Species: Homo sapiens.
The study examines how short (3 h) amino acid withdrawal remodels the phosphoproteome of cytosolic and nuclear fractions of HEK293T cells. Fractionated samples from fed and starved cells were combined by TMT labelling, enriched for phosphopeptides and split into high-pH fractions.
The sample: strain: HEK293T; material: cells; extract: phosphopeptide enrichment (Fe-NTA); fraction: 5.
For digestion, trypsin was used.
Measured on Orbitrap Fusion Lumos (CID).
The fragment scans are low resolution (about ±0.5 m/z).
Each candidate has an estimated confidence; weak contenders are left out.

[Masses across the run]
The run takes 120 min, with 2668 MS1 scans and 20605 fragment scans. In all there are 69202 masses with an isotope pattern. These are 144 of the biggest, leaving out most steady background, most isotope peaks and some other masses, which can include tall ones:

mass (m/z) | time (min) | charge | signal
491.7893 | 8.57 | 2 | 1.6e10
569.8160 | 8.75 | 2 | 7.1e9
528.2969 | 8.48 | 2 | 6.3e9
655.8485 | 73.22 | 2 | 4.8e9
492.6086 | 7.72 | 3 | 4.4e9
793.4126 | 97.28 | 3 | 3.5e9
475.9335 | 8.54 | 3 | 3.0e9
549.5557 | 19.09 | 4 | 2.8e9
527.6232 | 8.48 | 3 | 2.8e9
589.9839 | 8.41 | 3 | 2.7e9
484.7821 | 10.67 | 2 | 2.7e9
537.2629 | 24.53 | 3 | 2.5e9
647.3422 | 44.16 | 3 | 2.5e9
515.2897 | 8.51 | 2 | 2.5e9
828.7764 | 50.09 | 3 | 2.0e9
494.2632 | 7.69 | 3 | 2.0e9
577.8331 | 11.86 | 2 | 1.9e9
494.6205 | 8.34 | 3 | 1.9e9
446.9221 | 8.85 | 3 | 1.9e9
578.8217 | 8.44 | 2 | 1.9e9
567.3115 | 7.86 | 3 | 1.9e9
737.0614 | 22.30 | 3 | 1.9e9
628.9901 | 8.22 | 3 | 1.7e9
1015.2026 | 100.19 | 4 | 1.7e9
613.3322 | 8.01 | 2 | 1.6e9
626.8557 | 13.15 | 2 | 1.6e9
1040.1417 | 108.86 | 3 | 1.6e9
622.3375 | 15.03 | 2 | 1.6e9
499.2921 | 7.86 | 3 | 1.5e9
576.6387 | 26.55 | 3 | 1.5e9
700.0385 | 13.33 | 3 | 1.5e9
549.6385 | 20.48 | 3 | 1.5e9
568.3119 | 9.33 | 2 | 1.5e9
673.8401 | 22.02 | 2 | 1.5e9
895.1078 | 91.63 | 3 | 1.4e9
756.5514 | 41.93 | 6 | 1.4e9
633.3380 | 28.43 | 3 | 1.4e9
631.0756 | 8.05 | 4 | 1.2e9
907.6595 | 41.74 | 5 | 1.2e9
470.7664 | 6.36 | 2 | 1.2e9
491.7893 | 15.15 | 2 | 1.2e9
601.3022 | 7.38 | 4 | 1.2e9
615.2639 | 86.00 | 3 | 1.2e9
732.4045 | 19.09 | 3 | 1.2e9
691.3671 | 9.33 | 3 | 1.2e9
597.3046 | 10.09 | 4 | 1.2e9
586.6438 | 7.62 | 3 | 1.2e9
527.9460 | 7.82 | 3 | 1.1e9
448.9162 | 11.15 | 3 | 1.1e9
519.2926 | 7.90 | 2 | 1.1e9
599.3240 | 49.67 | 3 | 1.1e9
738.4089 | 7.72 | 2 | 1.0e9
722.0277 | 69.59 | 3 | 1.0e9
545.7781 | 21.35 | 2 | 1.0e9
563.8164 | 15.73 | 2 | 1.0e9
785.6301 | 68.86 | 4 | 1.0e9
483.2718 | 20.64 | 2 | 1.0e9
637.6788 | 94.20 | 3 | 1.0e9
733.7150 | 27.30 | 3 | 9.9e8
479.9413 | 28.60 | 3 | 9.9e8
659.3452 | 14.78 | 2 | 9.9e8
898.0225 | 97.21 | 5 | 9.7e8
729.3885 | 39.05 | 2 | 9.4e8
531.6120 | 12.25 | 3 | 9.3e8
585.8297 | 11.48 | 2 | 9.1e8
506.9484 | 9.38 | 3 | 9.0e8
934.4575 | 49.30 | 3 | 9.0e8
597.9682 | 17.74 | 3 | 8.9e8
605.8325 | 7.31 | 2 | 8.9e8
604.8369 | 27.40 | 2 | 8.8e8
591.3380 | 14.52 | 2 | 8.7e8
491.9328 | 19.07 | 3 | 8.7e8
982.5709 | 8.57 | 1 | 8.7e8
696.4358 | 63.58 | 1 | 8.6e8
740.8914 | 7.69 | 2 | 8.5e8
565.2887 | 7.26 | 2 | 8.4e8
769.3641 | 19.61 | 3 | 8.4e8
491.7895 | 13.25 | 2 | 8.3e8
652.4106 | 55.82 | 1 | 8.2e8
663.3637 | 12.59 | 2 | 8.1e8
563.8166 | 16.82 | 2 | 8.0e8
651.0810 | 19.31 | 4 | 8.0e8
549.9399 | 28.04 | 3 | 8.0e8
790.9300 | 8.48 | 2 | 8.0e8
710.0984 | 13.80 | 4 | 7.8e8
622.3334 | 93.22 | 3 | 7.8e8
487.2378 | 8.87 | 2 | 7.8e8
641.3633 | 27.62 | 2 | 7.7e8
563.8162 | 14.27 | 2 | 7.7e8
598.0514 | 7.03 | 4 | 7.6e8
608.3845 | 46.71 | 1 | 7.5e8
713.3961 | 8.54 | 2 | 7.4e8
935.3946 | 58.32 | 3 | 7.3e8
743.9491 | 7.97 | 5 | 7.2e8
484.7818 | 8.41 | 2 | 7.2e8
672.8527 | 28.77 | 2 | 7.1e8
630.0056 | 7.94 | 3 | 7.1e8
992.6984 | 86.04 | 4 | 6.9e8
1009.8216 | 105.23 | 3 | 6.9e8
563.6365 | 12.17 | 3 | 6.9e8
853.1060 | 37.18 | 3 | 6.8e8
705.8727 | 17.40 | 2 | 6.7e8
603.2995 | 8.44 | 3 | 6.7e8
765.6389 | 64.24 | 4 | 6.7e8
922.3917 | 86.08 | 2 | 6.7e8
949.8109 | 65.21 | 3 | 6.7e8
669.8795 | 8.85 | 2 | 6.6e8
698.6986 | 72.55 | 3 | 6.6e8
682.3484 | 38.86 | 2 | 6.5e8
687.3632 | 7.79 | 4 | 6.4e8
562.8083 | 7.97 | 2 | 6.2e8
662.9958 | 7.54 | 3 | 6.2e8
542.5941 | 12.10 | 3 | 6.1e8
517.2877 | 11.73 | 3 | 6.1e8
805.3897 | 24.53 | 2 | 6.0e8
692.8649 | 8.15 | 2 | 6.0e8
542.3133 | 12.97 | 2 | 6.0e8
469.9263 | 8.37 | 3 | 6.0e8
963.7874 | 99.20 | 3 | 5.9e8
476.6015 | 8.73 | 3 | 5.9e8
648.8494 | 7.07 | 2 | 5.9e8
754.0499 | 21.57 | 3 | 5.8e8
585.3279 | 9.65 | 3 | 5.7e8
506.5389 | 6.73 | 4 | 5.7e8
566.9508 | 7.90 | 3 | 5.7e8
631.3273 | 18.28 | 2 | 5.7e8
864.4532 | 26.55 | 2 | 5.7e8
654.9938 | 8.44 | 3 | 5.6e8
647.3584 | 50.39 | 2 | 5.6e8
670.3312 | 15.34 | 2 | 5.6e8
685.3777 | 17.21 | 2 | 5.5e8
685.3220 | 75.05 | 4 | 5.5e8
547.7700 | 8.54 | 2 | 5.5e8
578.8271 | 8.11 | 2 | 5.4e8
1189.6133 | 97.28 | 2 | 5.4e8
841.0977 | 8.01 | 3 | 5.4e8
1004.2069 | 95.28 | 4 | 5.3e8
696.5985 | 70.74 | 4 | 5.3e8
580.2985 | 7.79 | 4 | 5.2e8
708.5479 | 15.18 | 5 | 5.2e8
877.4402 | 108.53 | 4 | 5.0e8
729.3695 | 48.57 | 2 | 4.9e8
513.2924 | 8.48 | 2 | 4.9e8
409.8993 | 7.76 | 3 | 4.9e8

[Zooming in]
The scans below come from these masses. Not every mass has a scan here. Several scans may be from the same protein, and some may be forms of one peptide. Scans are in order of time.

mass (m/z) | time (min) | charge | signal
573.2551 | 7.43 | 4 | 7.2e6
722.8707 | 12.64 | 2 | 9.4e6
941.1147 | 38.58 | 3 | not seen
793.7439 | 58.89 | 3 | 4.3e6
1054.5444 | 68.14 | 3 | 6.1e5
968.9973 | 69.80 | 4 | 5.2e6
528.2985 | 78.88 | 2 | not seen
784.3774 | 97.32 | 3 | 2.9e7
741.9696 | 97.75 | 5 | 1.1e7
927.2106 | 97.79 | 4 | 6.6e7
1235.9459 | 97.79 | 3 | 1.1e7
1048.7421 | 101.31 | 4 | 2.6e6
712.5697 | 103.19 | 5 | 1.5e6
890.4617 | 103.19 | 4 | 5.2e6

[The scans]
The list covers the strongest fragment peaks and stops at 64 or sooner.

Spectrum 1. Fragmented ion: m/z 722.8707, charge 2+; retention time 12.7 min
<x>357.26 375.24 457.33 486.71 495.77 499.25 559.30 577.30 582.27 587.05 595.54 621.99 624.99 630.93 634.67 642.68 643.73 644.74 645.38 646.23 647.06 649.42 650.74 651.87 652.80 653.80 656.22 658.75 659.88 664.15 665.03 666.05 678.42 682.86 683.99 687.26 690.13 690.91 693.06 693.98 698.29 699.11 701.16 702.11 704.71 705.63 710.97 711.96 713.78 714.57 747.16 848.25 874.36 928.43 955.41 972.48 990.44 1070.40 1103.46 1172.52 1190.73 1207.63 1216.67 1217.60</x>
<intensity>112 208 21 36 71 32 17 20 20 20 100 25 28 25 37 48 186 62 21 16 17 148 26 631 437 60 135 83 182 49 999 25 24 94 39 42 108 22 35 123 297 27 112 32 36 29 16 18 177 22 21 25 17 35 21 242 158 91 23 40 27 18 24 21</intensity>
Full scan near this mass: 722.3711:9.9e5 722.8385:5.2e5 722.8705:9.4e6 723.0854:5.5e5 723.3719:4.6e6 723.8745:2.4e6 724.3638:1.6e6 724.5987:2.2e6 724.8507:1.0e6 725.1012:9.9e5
Best candidate: [+229.1629]-LRTS[+79.9663]TSDLSR
ID confidence: about even
Also possible: [+229.1629]-LRT[+79.9663]STSDLSR (less likely); [+229.1629]-LRTST[+79.9663]SDLSR (less likely); [+229.1629]-LRTSTS[+79.9663]DLSR (less likely)
Source protein: Rho GTPase-activating protein 21 (ARHGAP21, Q5T5U3)
Fragment ions (top candidate): 357.26 = y3-H2O, 375.24 = y3, 499.25 = b2, 559.30 = y5-H2O, 577.30 = y5, 678.42 = y6, 713.78 = parent-H2O^2, 928.43 = y8-H2O, 955.41 = b6, 972.48 = b7-H3PO4, 1070.40 = b7, 1172.52 = b9-H3PO4

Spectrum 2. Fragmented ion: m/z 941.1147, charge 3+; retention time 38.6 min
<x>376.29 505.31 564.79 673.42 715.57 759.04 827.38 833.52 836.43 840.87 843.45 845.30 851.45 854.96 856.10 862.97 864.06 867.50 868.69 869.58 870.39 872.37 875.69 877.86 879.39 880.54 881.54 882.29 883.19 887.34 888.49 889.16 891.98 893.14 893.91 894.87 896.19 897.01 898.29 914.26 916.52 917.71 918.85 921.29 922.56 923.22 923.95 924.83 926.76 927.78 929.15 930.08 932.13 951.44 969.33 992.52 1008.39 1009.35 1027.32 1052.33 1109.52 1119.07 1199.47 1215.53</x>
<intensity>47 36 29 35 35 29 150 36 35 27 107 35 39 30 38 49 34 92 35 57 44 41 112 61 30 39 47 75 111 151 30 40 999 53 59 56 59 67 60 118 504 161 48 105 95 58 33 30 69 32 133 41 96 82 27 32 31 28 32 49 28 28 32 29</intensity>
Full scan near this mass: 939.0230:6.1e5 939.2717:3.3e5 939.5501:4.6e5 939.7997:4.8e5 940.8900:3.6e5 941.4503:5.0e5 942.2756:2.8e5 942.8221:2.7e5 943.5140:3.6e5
Best candidate: [+229.1629]-TSSPRS[+79.9663]PPSSSEIFTPAHEENVR
ID confidence: less likely
Also possible: [+229.1629]-TSSPRSPPSSSEIFT[+79.9663]PAHEENVR (less likely); [+229.1629]-TSSPRSPPSSS[+79.9663]EIFTPAHEENVR (less likely); [+229.1629]-TSSPRSPPSS[+79.9663]SEIFTPAHEENVR (less likely)
Source protein: Mapk-regulated corepressor-interacting protein 1 (MCRIP1, C9JLW8), if the peptide is right
Fragment ions (top candidate): 505.31 = b3, 827.38 = b6-H3PO4, 883.19 = b22^3, 887.34 = b15-H3PO4^2, 951.44 = y8, 1199.47 = y10

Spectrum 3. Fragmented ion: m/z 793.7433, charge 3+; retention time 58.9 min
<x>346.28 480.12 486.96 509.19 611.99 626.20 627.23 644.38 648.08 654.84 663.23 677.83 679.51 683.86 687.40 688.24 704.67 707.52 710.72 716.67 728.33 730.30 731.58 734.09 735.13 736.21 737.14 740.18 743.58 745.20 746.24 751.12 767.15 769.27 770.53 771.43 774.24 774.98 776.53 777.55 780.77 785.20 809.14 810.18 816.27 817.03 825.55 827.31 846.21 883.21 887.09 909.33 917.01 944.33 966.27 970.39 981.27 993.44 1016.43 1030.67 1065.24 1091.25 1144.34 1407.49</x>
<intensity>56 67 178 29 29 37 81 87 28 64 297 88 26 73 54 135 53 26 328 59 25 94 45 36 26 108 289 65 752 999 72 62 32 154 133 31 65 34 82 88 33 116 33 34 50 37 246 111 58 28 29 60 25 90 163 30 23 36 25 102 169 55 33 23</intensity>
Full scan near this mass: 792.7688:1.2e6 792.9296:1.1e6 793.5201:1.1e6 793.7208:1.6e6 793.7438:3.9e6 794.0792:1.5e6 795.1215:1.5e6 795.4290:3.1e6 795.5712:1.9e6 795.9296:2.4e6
Best candidate: [+229.1629]-SAVQK[+229.1629]PPSTGS[+79.9663]APAIESVD
ID confidence: more likely than not
Also possible: [+229.1629]-SAVQK[+229.1629]PPST[+79.9663]GSAPAIESVD (less likely); [+229.1629]-SAVQK[+229.1629]PPS[+79.9663]TGSAPAIESVD (less likely)
Source protein: Gamma-taxilin (TXLNG, Q9NUQ3)
Fragment ions (top candidate): 486.96 = b5^2, 627.23 = b8^2, 677.83 = b9^2, 730.30 = y7, 776.53 = b12-H3PO4^2, 825.55 = b12^2, 883.21 = y15^2, 917.01 = b15-H3PO4^2, 966.27 = b15^2, 1030.67 = b16^2, 1065.24 = b17-H2O^2, 1407.49 = y14

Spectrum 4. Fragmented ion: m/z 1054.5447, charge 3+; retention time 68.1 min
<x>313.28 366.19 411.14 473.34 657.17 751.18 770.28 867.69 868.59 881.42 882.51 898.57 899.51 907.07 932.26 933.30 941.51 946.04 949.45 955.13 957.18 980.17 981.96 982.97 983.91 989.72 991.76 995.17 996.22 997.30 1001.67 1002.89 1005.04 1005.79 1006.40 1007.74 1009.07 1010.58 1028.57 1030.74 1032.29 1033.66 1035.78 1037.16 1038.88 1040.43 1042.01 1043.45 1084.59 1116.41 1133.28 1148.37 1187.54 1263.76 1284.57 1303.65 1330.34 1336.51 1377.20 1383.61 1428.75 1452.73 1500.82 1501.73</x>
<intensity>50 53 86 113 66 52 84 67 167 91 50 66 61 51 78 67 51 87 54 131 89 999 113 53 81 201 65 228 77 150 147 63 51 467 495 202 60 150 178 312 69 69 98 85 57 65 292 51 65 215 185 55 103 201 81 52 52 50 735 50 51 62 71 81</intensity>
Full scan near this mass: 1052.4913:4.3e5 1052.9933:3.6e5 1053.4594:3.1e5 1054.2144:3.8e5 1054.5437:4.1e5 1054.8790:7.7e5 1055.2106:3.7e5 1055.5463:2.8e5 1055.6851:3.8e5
Best candidate: [+229.1629]-T[+79.9663]PEPVVPTAPEPHPTTSTDQPVTPK[+229.1629]
ID confidence: about even
Also possible: [+229.1629]-TPEPVVPT[+79.9663]APEPHPTTSTDQPVTPK[+229.1629] (less likely); [+229.1629]-TPEPVVPTAPEPHPTTS[+79.9663]TDQPVTPK[+229.1629] (less likely)
Source protein: Mediator of DNA damage checkpoint protein 1 (MDC1, Q14676), if the peptide is right
Fragment ions (top candidate): 411.14 = b1, 473.34 = y2, 751.18 = y12^2, 770.28 = y5, 881.42 = b15-H3PO4^2 or y6-NH3, 898.57 = y6, 1007.74 = y17-H2O^2, 1187.54 = b20-H2O^2, 1284.57 = y10-H2O, 1500.82 = y12, 1501.73 = y12 isotope

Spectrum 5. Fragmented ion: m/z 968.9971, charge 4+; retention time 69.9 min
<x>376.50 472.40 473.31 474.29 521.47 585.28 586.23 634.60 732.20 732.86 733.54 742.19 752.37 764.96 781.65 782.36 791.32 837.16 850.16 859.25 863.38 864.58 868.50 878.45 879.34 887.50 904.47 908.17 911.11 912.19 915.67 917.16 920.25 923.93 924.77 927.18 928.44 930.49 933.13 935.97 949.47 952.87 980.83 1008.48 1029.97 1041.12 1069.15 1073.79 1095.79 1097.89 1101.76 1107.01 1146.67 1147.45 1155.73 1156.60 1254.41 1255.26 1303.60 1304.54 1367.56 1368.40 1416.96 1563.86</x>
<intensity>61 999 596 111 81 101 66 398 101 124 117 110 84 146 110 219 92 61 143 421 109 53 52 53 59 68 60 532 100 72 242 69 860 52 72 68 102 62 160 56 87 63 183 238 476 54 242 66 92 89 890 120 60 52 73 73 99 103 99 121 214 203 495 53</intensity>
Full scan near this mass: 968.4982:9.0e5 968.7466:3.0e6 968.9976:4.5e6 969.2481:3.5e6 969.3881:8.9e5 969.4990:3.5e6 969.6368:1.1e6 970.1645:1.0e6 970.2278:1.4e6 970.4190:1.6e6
Best candidate: [+229.1629]-SSVK[+229.1629]T[+79.9663]PEPVVPTAPEPHPTTSTDQPVT[+79.9663]PK[+229.1629] at M+1
ID confidence: less likely
Also possible: [+229.1629]-S[+79.9663]SVK[+229.1629]TPEPVVPTAPEPHPTTSTDQPVT[+79.9663]PK[+229.1629] at M+1 (less likely); [+229.1629]-SS[+79.9663]VK[+229.1629]TPEPVVPTAPEPHPTTSTDQPVT[+79.9663]PK[+229.1629] at M+1 (less likely); [+229.1629]-SSVK[+229.1629]T[+79.9663]PEPVVPTAPEPHPTTSTDQ[+0.9840]PVT[+79.9663]PK[+229.1629] (less likely)
Source protein: Mediator of DNA damage checkpoint protein 1 (MDC1, Q14676)
Fragment ions (top candidate): 472.40 = b5-H3PO4^2, 585.28 = b7-H3PO4^2, 634.60 = b7^2, 742.19 = y12-H3PO4^2 or y11^2, 752.37 = y5-H3PO4, 764.96 = b17^3 or y19-H2O^3, 781.65 = b11-H3PO4^2, 859.25 = y14-H3PO4^2 or y13^2, 908.17 = y14^2, 933.13 = b23-H3PO4^3, 980.83 = b15-H3PO4^2, 1008.48 = b24^3, 1029.97 = b15^2, 1041.12 = b26-H3PO4^3, 1069.15 = b16-H2O^2, 1073.79 = b26^3, 1107.01 = y18^2, 1155.73 = y19^2, 1254.41 = y22-H3PO4^2 or y21^2, 1303.60 = y22^2, 1367.56 = y23^2 or y24-H3PO4^2, 1563.86 = y12-NH3

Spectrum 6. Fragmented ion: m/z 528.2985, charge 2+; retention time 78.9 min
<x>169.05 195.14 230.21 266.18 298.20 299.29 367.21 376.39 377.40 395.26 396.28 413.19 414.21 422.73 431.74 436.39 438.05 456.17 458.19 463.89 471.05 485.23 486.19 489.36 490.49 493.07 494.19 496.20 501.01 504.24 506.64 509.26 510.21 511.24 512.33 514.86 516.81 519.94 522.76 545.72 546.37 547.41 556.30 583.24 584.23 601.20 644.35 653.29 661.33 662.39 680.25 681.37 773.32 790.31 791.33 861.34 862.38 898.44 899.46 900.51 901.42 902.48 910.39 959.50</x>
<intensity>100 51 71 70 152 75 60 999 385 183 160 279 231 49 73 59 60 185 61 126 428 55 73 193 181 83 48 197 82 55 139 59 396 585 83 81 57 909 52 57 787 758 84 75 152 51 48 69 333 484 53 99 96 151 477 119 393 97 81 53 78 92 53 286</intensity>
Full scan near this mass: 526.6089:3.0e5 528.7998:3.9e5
Best candidate: no peptide assigned

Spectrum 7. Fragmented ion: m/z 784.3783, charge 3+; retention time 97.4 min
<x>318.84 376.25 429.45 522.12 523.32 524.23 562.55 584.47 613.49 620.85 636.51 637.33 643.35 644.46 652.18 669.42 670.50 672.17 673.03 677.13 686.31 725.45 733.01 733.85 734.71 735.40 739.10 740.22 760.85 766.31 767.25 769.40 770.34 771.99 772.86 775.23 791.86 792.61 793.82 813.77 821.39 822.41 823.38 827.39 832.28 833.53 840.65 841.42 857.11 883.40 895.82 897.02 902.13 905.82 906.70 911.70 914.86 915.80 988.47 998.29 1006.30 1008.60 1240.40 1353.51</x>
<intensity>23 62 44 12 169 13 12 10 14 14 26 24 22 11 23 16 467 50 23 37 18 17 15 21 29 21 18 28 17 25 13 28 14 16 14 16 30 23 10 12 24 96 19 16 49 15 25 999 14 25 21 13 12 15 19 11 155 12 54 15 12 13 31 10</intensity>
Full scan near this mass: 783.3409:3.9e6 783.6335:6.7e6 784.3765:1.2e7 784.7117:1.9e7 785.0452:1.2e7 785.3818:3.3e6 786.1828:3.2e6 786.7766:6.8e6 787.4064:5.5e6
Best candidate: [+229.1629]-AQPSSS[+79.9663]EDELDNVFFK[+229.1629]
ID confidence: about even
Also possible: [+229.1629]-AQPSS[+79.9663]SEDELDNVFFK[+229.1629] (about even); [+229.1629]-AQPS[+79.9663]SSEDELDNVFFK[+229.1629] (less likely)
Source protein: Rho GTPase-activating protein 21 (ARHGAP21, Q5T5U3)
Fragment ions (top candidate): 376.25 = y1, 429.45 = b2, 523.32 = y2, 524.23 = y2 isotope, 670.50 = y3, 733.85 = y10-H2O^2, 734.71 = b11^2, 791.86 = b12^2, 792.61 = b13-H3PO4^2, 832.28 = b13-H2O^2, 841.42 = b13^2, 883.40 = y5, 914.86 = b14^2, 988.47 = b15^2, 1240.40 = b9

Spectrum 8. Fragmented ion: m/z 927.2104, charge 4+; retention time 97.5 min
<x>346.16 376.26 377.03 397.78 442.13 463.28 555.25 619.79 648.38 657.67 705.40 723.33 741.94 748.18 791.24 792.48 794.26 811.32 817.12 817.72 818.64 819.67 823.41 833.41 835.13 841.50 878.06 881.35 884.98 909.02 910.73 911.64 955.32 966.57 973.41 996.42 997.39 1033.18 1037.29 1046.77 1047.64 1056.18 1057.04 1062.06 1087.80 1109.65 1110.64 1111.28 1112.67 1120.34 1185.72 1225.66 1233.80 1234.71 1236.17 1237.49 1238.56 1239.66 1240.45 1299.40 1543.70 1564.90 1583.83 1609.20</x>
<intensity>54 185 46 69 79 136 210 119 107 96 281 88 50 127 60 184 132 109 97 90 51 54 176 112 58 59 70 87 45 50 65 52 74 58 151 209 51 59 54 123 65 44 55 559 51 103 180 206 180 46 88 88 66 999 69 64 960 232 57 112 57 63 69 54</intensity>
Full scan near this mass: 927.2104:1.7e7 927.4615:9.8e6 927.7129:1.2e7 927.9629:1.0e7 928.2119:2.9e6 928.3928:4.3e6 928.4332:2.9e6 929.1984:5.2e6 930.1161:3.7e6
Best candidate: [+229.1629]-PVEPAASDLEPFTPTDQSVT[+79.9663]PEAIAQGGQSK[+229.1629]
ID confidence: more likely than not
Also possible: [+229.1629]-PVEPAASDLEPFTPTDQS[+79.9663]VTPEAIAQGGQSK[+229.1629] (less likely); [+229.1629]-PVEPAASDLEPFTPT[+79.9663]DQSVTPEAIAQGGQSK[+229.1629] (less likely)
Source protein: Mediator of DNA damage checkpoint protein 1 (MDC1, Q14676)
Fragment ions (top candidate): 376.26 = y1, 463.28 = y2, 555.25 = b3, 619.79 = b10^2, 648.38 = y4, 705.40 = y5, 723.33 = b5, 792.48 = y14-H3PO4^2 or b13^2, 833.41 = y6, 841.50 = y14^2, 881.35 = b7, 996.42 = b8, 997.39 = b8 isotope, 1062.06 = y18^2, 1109.65 = b9, 1112.67 = y19^2, 1185.72 = y21-H3PO4^2, 1225.66 = y21-H2O^2, 1234.71 = y21^2, 1236.17 = b21-H2O^2, 1238.56 = b10, 1239.66 = b10 isotope, 1299.40 = y22^2

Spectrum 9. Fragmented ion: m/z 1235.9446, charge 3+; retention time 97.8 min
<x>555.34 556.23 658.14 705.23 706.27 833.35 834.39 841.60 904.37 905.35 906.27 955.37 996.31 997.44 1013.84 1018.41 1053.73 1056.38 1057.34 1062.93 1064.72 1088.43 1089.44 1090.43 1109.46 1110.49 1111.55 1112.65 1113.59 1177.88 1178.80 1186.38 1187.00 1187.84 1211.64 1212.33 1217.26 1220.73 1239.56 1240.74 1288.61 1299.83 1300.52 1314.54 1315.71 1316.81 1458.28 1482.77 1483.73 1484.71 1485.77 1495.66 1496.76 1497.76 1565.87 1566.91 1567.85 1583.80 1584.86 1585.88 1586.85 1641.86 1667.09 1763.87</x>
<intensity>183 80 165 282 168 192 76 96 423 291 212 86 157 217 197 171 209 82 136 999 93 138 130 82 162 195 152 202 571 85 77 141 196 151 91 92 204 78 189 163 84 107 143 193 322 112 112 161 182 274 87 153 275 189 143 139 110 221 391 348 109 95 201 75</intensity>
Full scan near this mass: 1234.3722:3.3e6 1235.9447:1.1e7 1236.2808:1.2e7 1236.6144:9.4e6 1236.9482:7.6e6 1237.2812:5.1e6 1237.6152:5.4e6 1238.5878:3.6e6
Best candidate: [+229.1629]-PVEPAASDLEPFTPTDQSVT[+79.9663]PEAIAQGGQSK[+229.1629]
ID confidence: highly likely
Also possible: [+229.1629]-PVEPAASDLEPFTPTDQS[+79.9663]VTPEAIAQGGQSK[+229.1629] (less likely)
Source protein: Mediator of DNA damage checkpoint protein 1 (MDC1, Q14676)
Fragment ions (top candidate): 555.34 = b3 or b9^2, 705.23 = y5, 706.27 = y5 isotope, 833.35 = y6, 834.39 = y6 isotope, 841.60 = y14^2, 904.37 = y7, 996.31 = b8, 1013.84 = y17^2, 1056.38 = b18^2, 1088.43 = y9, 1109.46 = b9, 1112.65 = y19^2, 1186.38 = y20^2, 1220.73 = b10-H2O, 1300.52 = b22-H2O^2, 1314.54 = y11, 1482.77 = b12, 1495.66 = y12, 1496.76 = y13-H3PO4, 1497.76 = y13-H3PO4 isotope, 1583.80 = b13 or y14-H3PO4, 1763.87 = b15-H2O

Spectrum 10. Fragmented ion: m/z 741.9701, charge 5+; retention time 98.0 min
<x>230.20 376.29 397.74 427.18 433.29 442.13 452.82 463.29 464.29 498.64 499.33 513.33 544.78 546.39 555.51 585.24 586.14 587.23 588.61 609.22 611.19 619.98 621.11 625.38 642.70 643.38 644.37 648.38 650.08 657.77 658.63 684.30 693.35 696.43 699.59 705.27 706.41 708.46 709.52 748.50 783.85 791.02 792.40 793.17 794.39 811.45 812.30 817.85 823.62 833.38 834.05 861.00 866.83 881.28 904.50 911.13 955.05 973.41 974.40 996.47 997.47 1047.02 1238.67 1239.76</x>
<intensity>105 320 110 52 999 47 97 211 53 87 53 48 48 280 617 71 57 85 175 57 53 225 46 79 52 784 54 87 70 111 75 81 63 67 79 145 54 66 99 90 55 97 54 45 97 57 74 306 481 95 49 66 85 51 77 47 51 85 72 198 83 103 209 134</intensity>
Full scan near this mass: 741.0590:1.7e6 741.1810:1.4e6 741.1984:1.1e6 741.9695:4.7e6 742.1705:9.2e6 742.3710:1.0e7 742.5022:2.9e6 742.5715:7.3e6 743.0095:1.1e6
Best candidate: [+229.1629]-PVEPAASDLEPFTPTDQSVT[+79.9663]PEAIAQGGQSK[+229.1629]
ID confidence: about even
Also possible: [+229.1629]-PVEPAASDLEPFT[+79.9663]PTDQSVTPEAIAQGGQSK[+229.1629] (less likely); [+229.1629]-PVEPAASDLEPFTPTDQS[+79.9663]VTPEAIAQGGQSK[+229.1629] (less likely); [+229.1629]-PVEPAASDLEPFTPT[+79.9663]DQSVTPEAIAQGGQSK[+229.1629] (less likely)
Source protein: Mediator of DNA damage checkpoint protein 1 (MDC1, Q14676)
Fragment ions (top candidate): 376.29 = y1, 397.74 = b6^2, 452.82 = y7^2, 463.29 = y2, 464.29 = y2 isotope, 544.78 = y9^2, 555.51 = b9^2 or b3, 619.98 = b10^2, 648.38 = y4, 657.77 = y11^2, 699.59 = y12-H3PO4^2, 705.27 = y5, 706.41 = y5 isotope, 748.50 = y12^2, 794.39 = b6, 833.38 = y6, 904.50 = y7, 996.47 = b8, 997.47 = b8 isotope, 1238.67 = b10, 1239.76 = b10 isotope

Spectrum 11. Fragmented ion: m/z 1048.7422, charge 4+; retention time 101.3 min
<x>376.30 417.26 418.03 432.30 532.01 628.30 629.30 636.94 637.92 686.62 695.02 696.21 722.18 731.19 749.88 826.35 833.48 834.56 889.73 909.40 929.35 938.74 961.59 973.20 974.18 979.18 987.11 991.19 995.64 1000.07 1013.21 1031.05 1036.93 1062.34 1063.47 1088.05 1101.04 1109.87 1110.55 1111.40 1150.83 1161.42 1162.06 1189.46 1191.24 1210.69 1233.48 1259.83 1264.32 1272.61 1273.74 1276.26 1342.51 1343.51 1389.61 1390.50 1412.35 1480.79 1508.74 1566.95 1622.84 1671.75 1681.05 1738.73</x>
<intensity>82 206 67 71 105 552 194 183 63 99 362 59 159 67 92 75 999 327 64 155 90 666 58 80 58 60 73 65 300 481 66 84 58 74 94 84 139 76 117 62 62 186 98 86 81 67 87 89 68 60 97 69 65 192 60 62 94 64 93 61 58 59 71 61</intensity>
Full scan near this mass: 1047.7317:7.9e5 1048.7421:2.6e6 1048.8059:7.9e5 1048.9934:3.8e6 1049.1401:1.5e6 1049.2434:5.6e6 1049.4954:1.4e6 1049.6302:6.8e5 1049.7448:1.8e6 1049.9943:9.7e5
Best candidate: [+229.1629]-AMPVPTT[+79.9663]PEFQS[+79.9663]PVTTDQPIS[+79.9663]PEPITQPSC[+57.0215]IK[+229.1629]
ID confidence: more likely than not
Also possible: [+229.1629]-AMPVPT[+79.9663]TPEFQS[+79.9663]PVTTDQPIS[+79.9663]PEPITQPSC[+57.0215]IK[+229.1629] (less likely)
Source protein: Mediator of DNA damage checkpoint protein 1 (MDC1, Q14676)
Fragment ions (top candidate): 376.30 = y1, 417.26 = y5^2, 432.30 = b2, 532.01 = y7^2, 628.30 = b4, 629.30 = b4 isotope, 636.94 = y9^2, 749.88 = y11^2, 826.35 = b6, 833.48 = y5, 834.56 = y5 isotope, 889.73 = y14-H3PO4^2, 909.40 = b7-H3PO4, 938.74 = y14^2, 961.59 = y6, 1162.06 = y19-H3PO4^2, 1233.48 = b9, 1264.32 = b20^2, 1272.61 = y9, 1342.51 = y21^2, 1508.74 = b11, 1681.05 = y13-H3PO4

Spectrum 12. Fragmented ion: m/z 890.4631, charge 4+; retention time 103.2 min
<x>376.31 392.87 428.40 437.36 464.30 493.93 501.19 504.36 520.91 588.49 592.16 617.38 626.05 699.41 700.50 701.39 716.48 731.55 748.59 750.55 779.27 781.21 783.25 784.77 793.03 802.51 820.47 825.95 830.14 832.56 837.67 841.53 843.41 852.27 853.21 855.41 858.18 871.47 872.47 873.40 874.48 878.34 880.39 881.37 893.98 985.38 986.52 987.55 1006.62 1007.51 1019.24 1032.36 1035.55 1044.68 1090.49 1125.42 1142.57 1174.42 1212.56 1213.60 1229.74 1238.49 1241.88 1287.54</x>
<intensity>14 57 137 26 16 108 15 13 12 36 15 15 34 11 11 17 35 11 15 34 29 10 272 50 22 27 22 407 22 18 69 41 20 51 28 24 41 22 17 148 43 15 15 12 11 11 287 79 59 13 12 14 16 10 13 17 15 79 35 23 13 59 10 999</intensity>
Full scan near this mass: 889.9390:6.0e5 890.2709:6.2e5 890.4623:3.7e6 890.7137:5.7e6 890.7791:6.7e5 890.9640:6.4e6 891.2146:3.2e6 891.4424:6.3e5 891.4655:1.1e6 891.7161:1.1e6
Best candidate: [+229.1629]-AAESLTAIPEPAS[+79.9663]PQLLET[+79.9663]PIHASQIQK[+229.1629]
ID confidence: highly likely
Also possible: none
Source protein: Mediator of DNA damage checkpoint protein 1 (MDC1, Q14676)
Fragment ions: 428.40 = b7-H2O^2, 493.93 = b8^2, 626.05 = y9^2, 716.48 = y10^2, 783.25 = y18^3, 802.51 = b6, 825.95 = y20-H3PO4^3 or y19^3, 855.41 = b7-H2O, 873.40 = b7, 874.48 = b7 isotope, 986.52 = b8, 987.55 = b8 isotope, 1006.62 = y15^2, 1212.56 = b10, 1213.60 = b10 isotope, 1287.54 = y20^2

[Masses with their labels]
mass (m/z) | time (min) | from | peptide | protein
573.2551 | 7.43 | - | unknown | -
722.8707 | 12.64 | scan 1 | [+229.1629]-LRTS[+79.9663]TSDLSR (site uncertain) | ARHGAP21
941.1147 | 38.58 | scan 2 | [+229.1629]-TSSPRS[+79.9663]PPSSSEIFTPAHEENVR (only a guess) | MCRIP1, if the peptide is right
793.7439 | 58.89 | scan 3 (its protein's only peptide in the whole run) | [+229.1629]-SAVQK[+229.1629]PPSTGS[+79.9663]APAIESVD (site uncertain) | TXLNG (rests on one peptide)
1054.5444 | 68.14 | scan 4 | [+229.1629]-T[+79.9663]PEPVVPTAPEPHPTTSTDQPVTPK[+229.1629] (only a guess) | MDC1, if the peptide is right
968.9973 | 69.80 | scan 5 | [+229.1629]-SSVK[+229.1629]T[+79.9663]PEPVVPTAPEPHPTTSTDQPVT[+79.9663]PK[+229.1629] at M+1 (modification uncertain) | MDC1
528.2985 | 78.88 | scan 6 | unknown | -
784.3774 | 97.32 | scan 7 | [+229.1629]-AQPSSS[+79.9663]EDELDNVFFK[+229.1629] (site uncertain) | ARHGAP21
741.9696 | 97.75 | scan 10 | [+229.1629]-PVEPAASDLEPFTPTDQSVT[+79.9663]PEAIAQGGQSK[+229.1629] (site uncertain) | MDC1
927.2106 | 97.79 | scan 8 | [+229.1629]-PVEPAASDLEPFTPTDQSVT[+79.9663]PEAIAQGGQSK[+229.1629] (site uncertain) | MDC1
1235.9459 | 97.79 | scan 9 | [+229.1629]-PVEPAASDLEPFTPTDQSVT[+79.9663]PEAIAQGGQSK[+229.1629] (site uncertain) | MDC1
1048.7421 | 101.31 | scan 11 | [+229.1629]-AMPVPTT[+79.9663]PEFQS[+79.9663]PVTTDQPIS[+79.9663]PEPITQPSC[+57.0215]IK[+229.1629] (site uncertain) | MDC1
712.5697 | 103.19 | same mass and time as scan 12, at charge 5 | [+229.1629]-AAESLTAIPEPAS[+79.9663]PQLLET[+79.9663]PIHASQIQK[+229.1629] | MDC1
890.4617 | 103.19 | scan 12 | [+229.1629]-AAESLTAIPEPAS[+79.9663]PQLLET[+79.9663]PIHASQIQK[+229.1629] | MDC1

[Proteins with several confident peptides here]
- Scans 1 and 7: 2 peptides of Rho GTPase-activating protein 21 (ARHGAP21, Q5T5U3). These scans cover residues 1428-1443 and 1858-1867 of its 1958 residues.
- Scans 5, 8, 9, 10, 11 and 12: 4 peptides of Mediator of DNA damage checkpoint protein 1 (MDC1, Q14676). These scans cover residues 1604-1632, 1652-1682, 1691-1722 and 1763-1790 of its 2089 residues. Scan 4 may belong here too.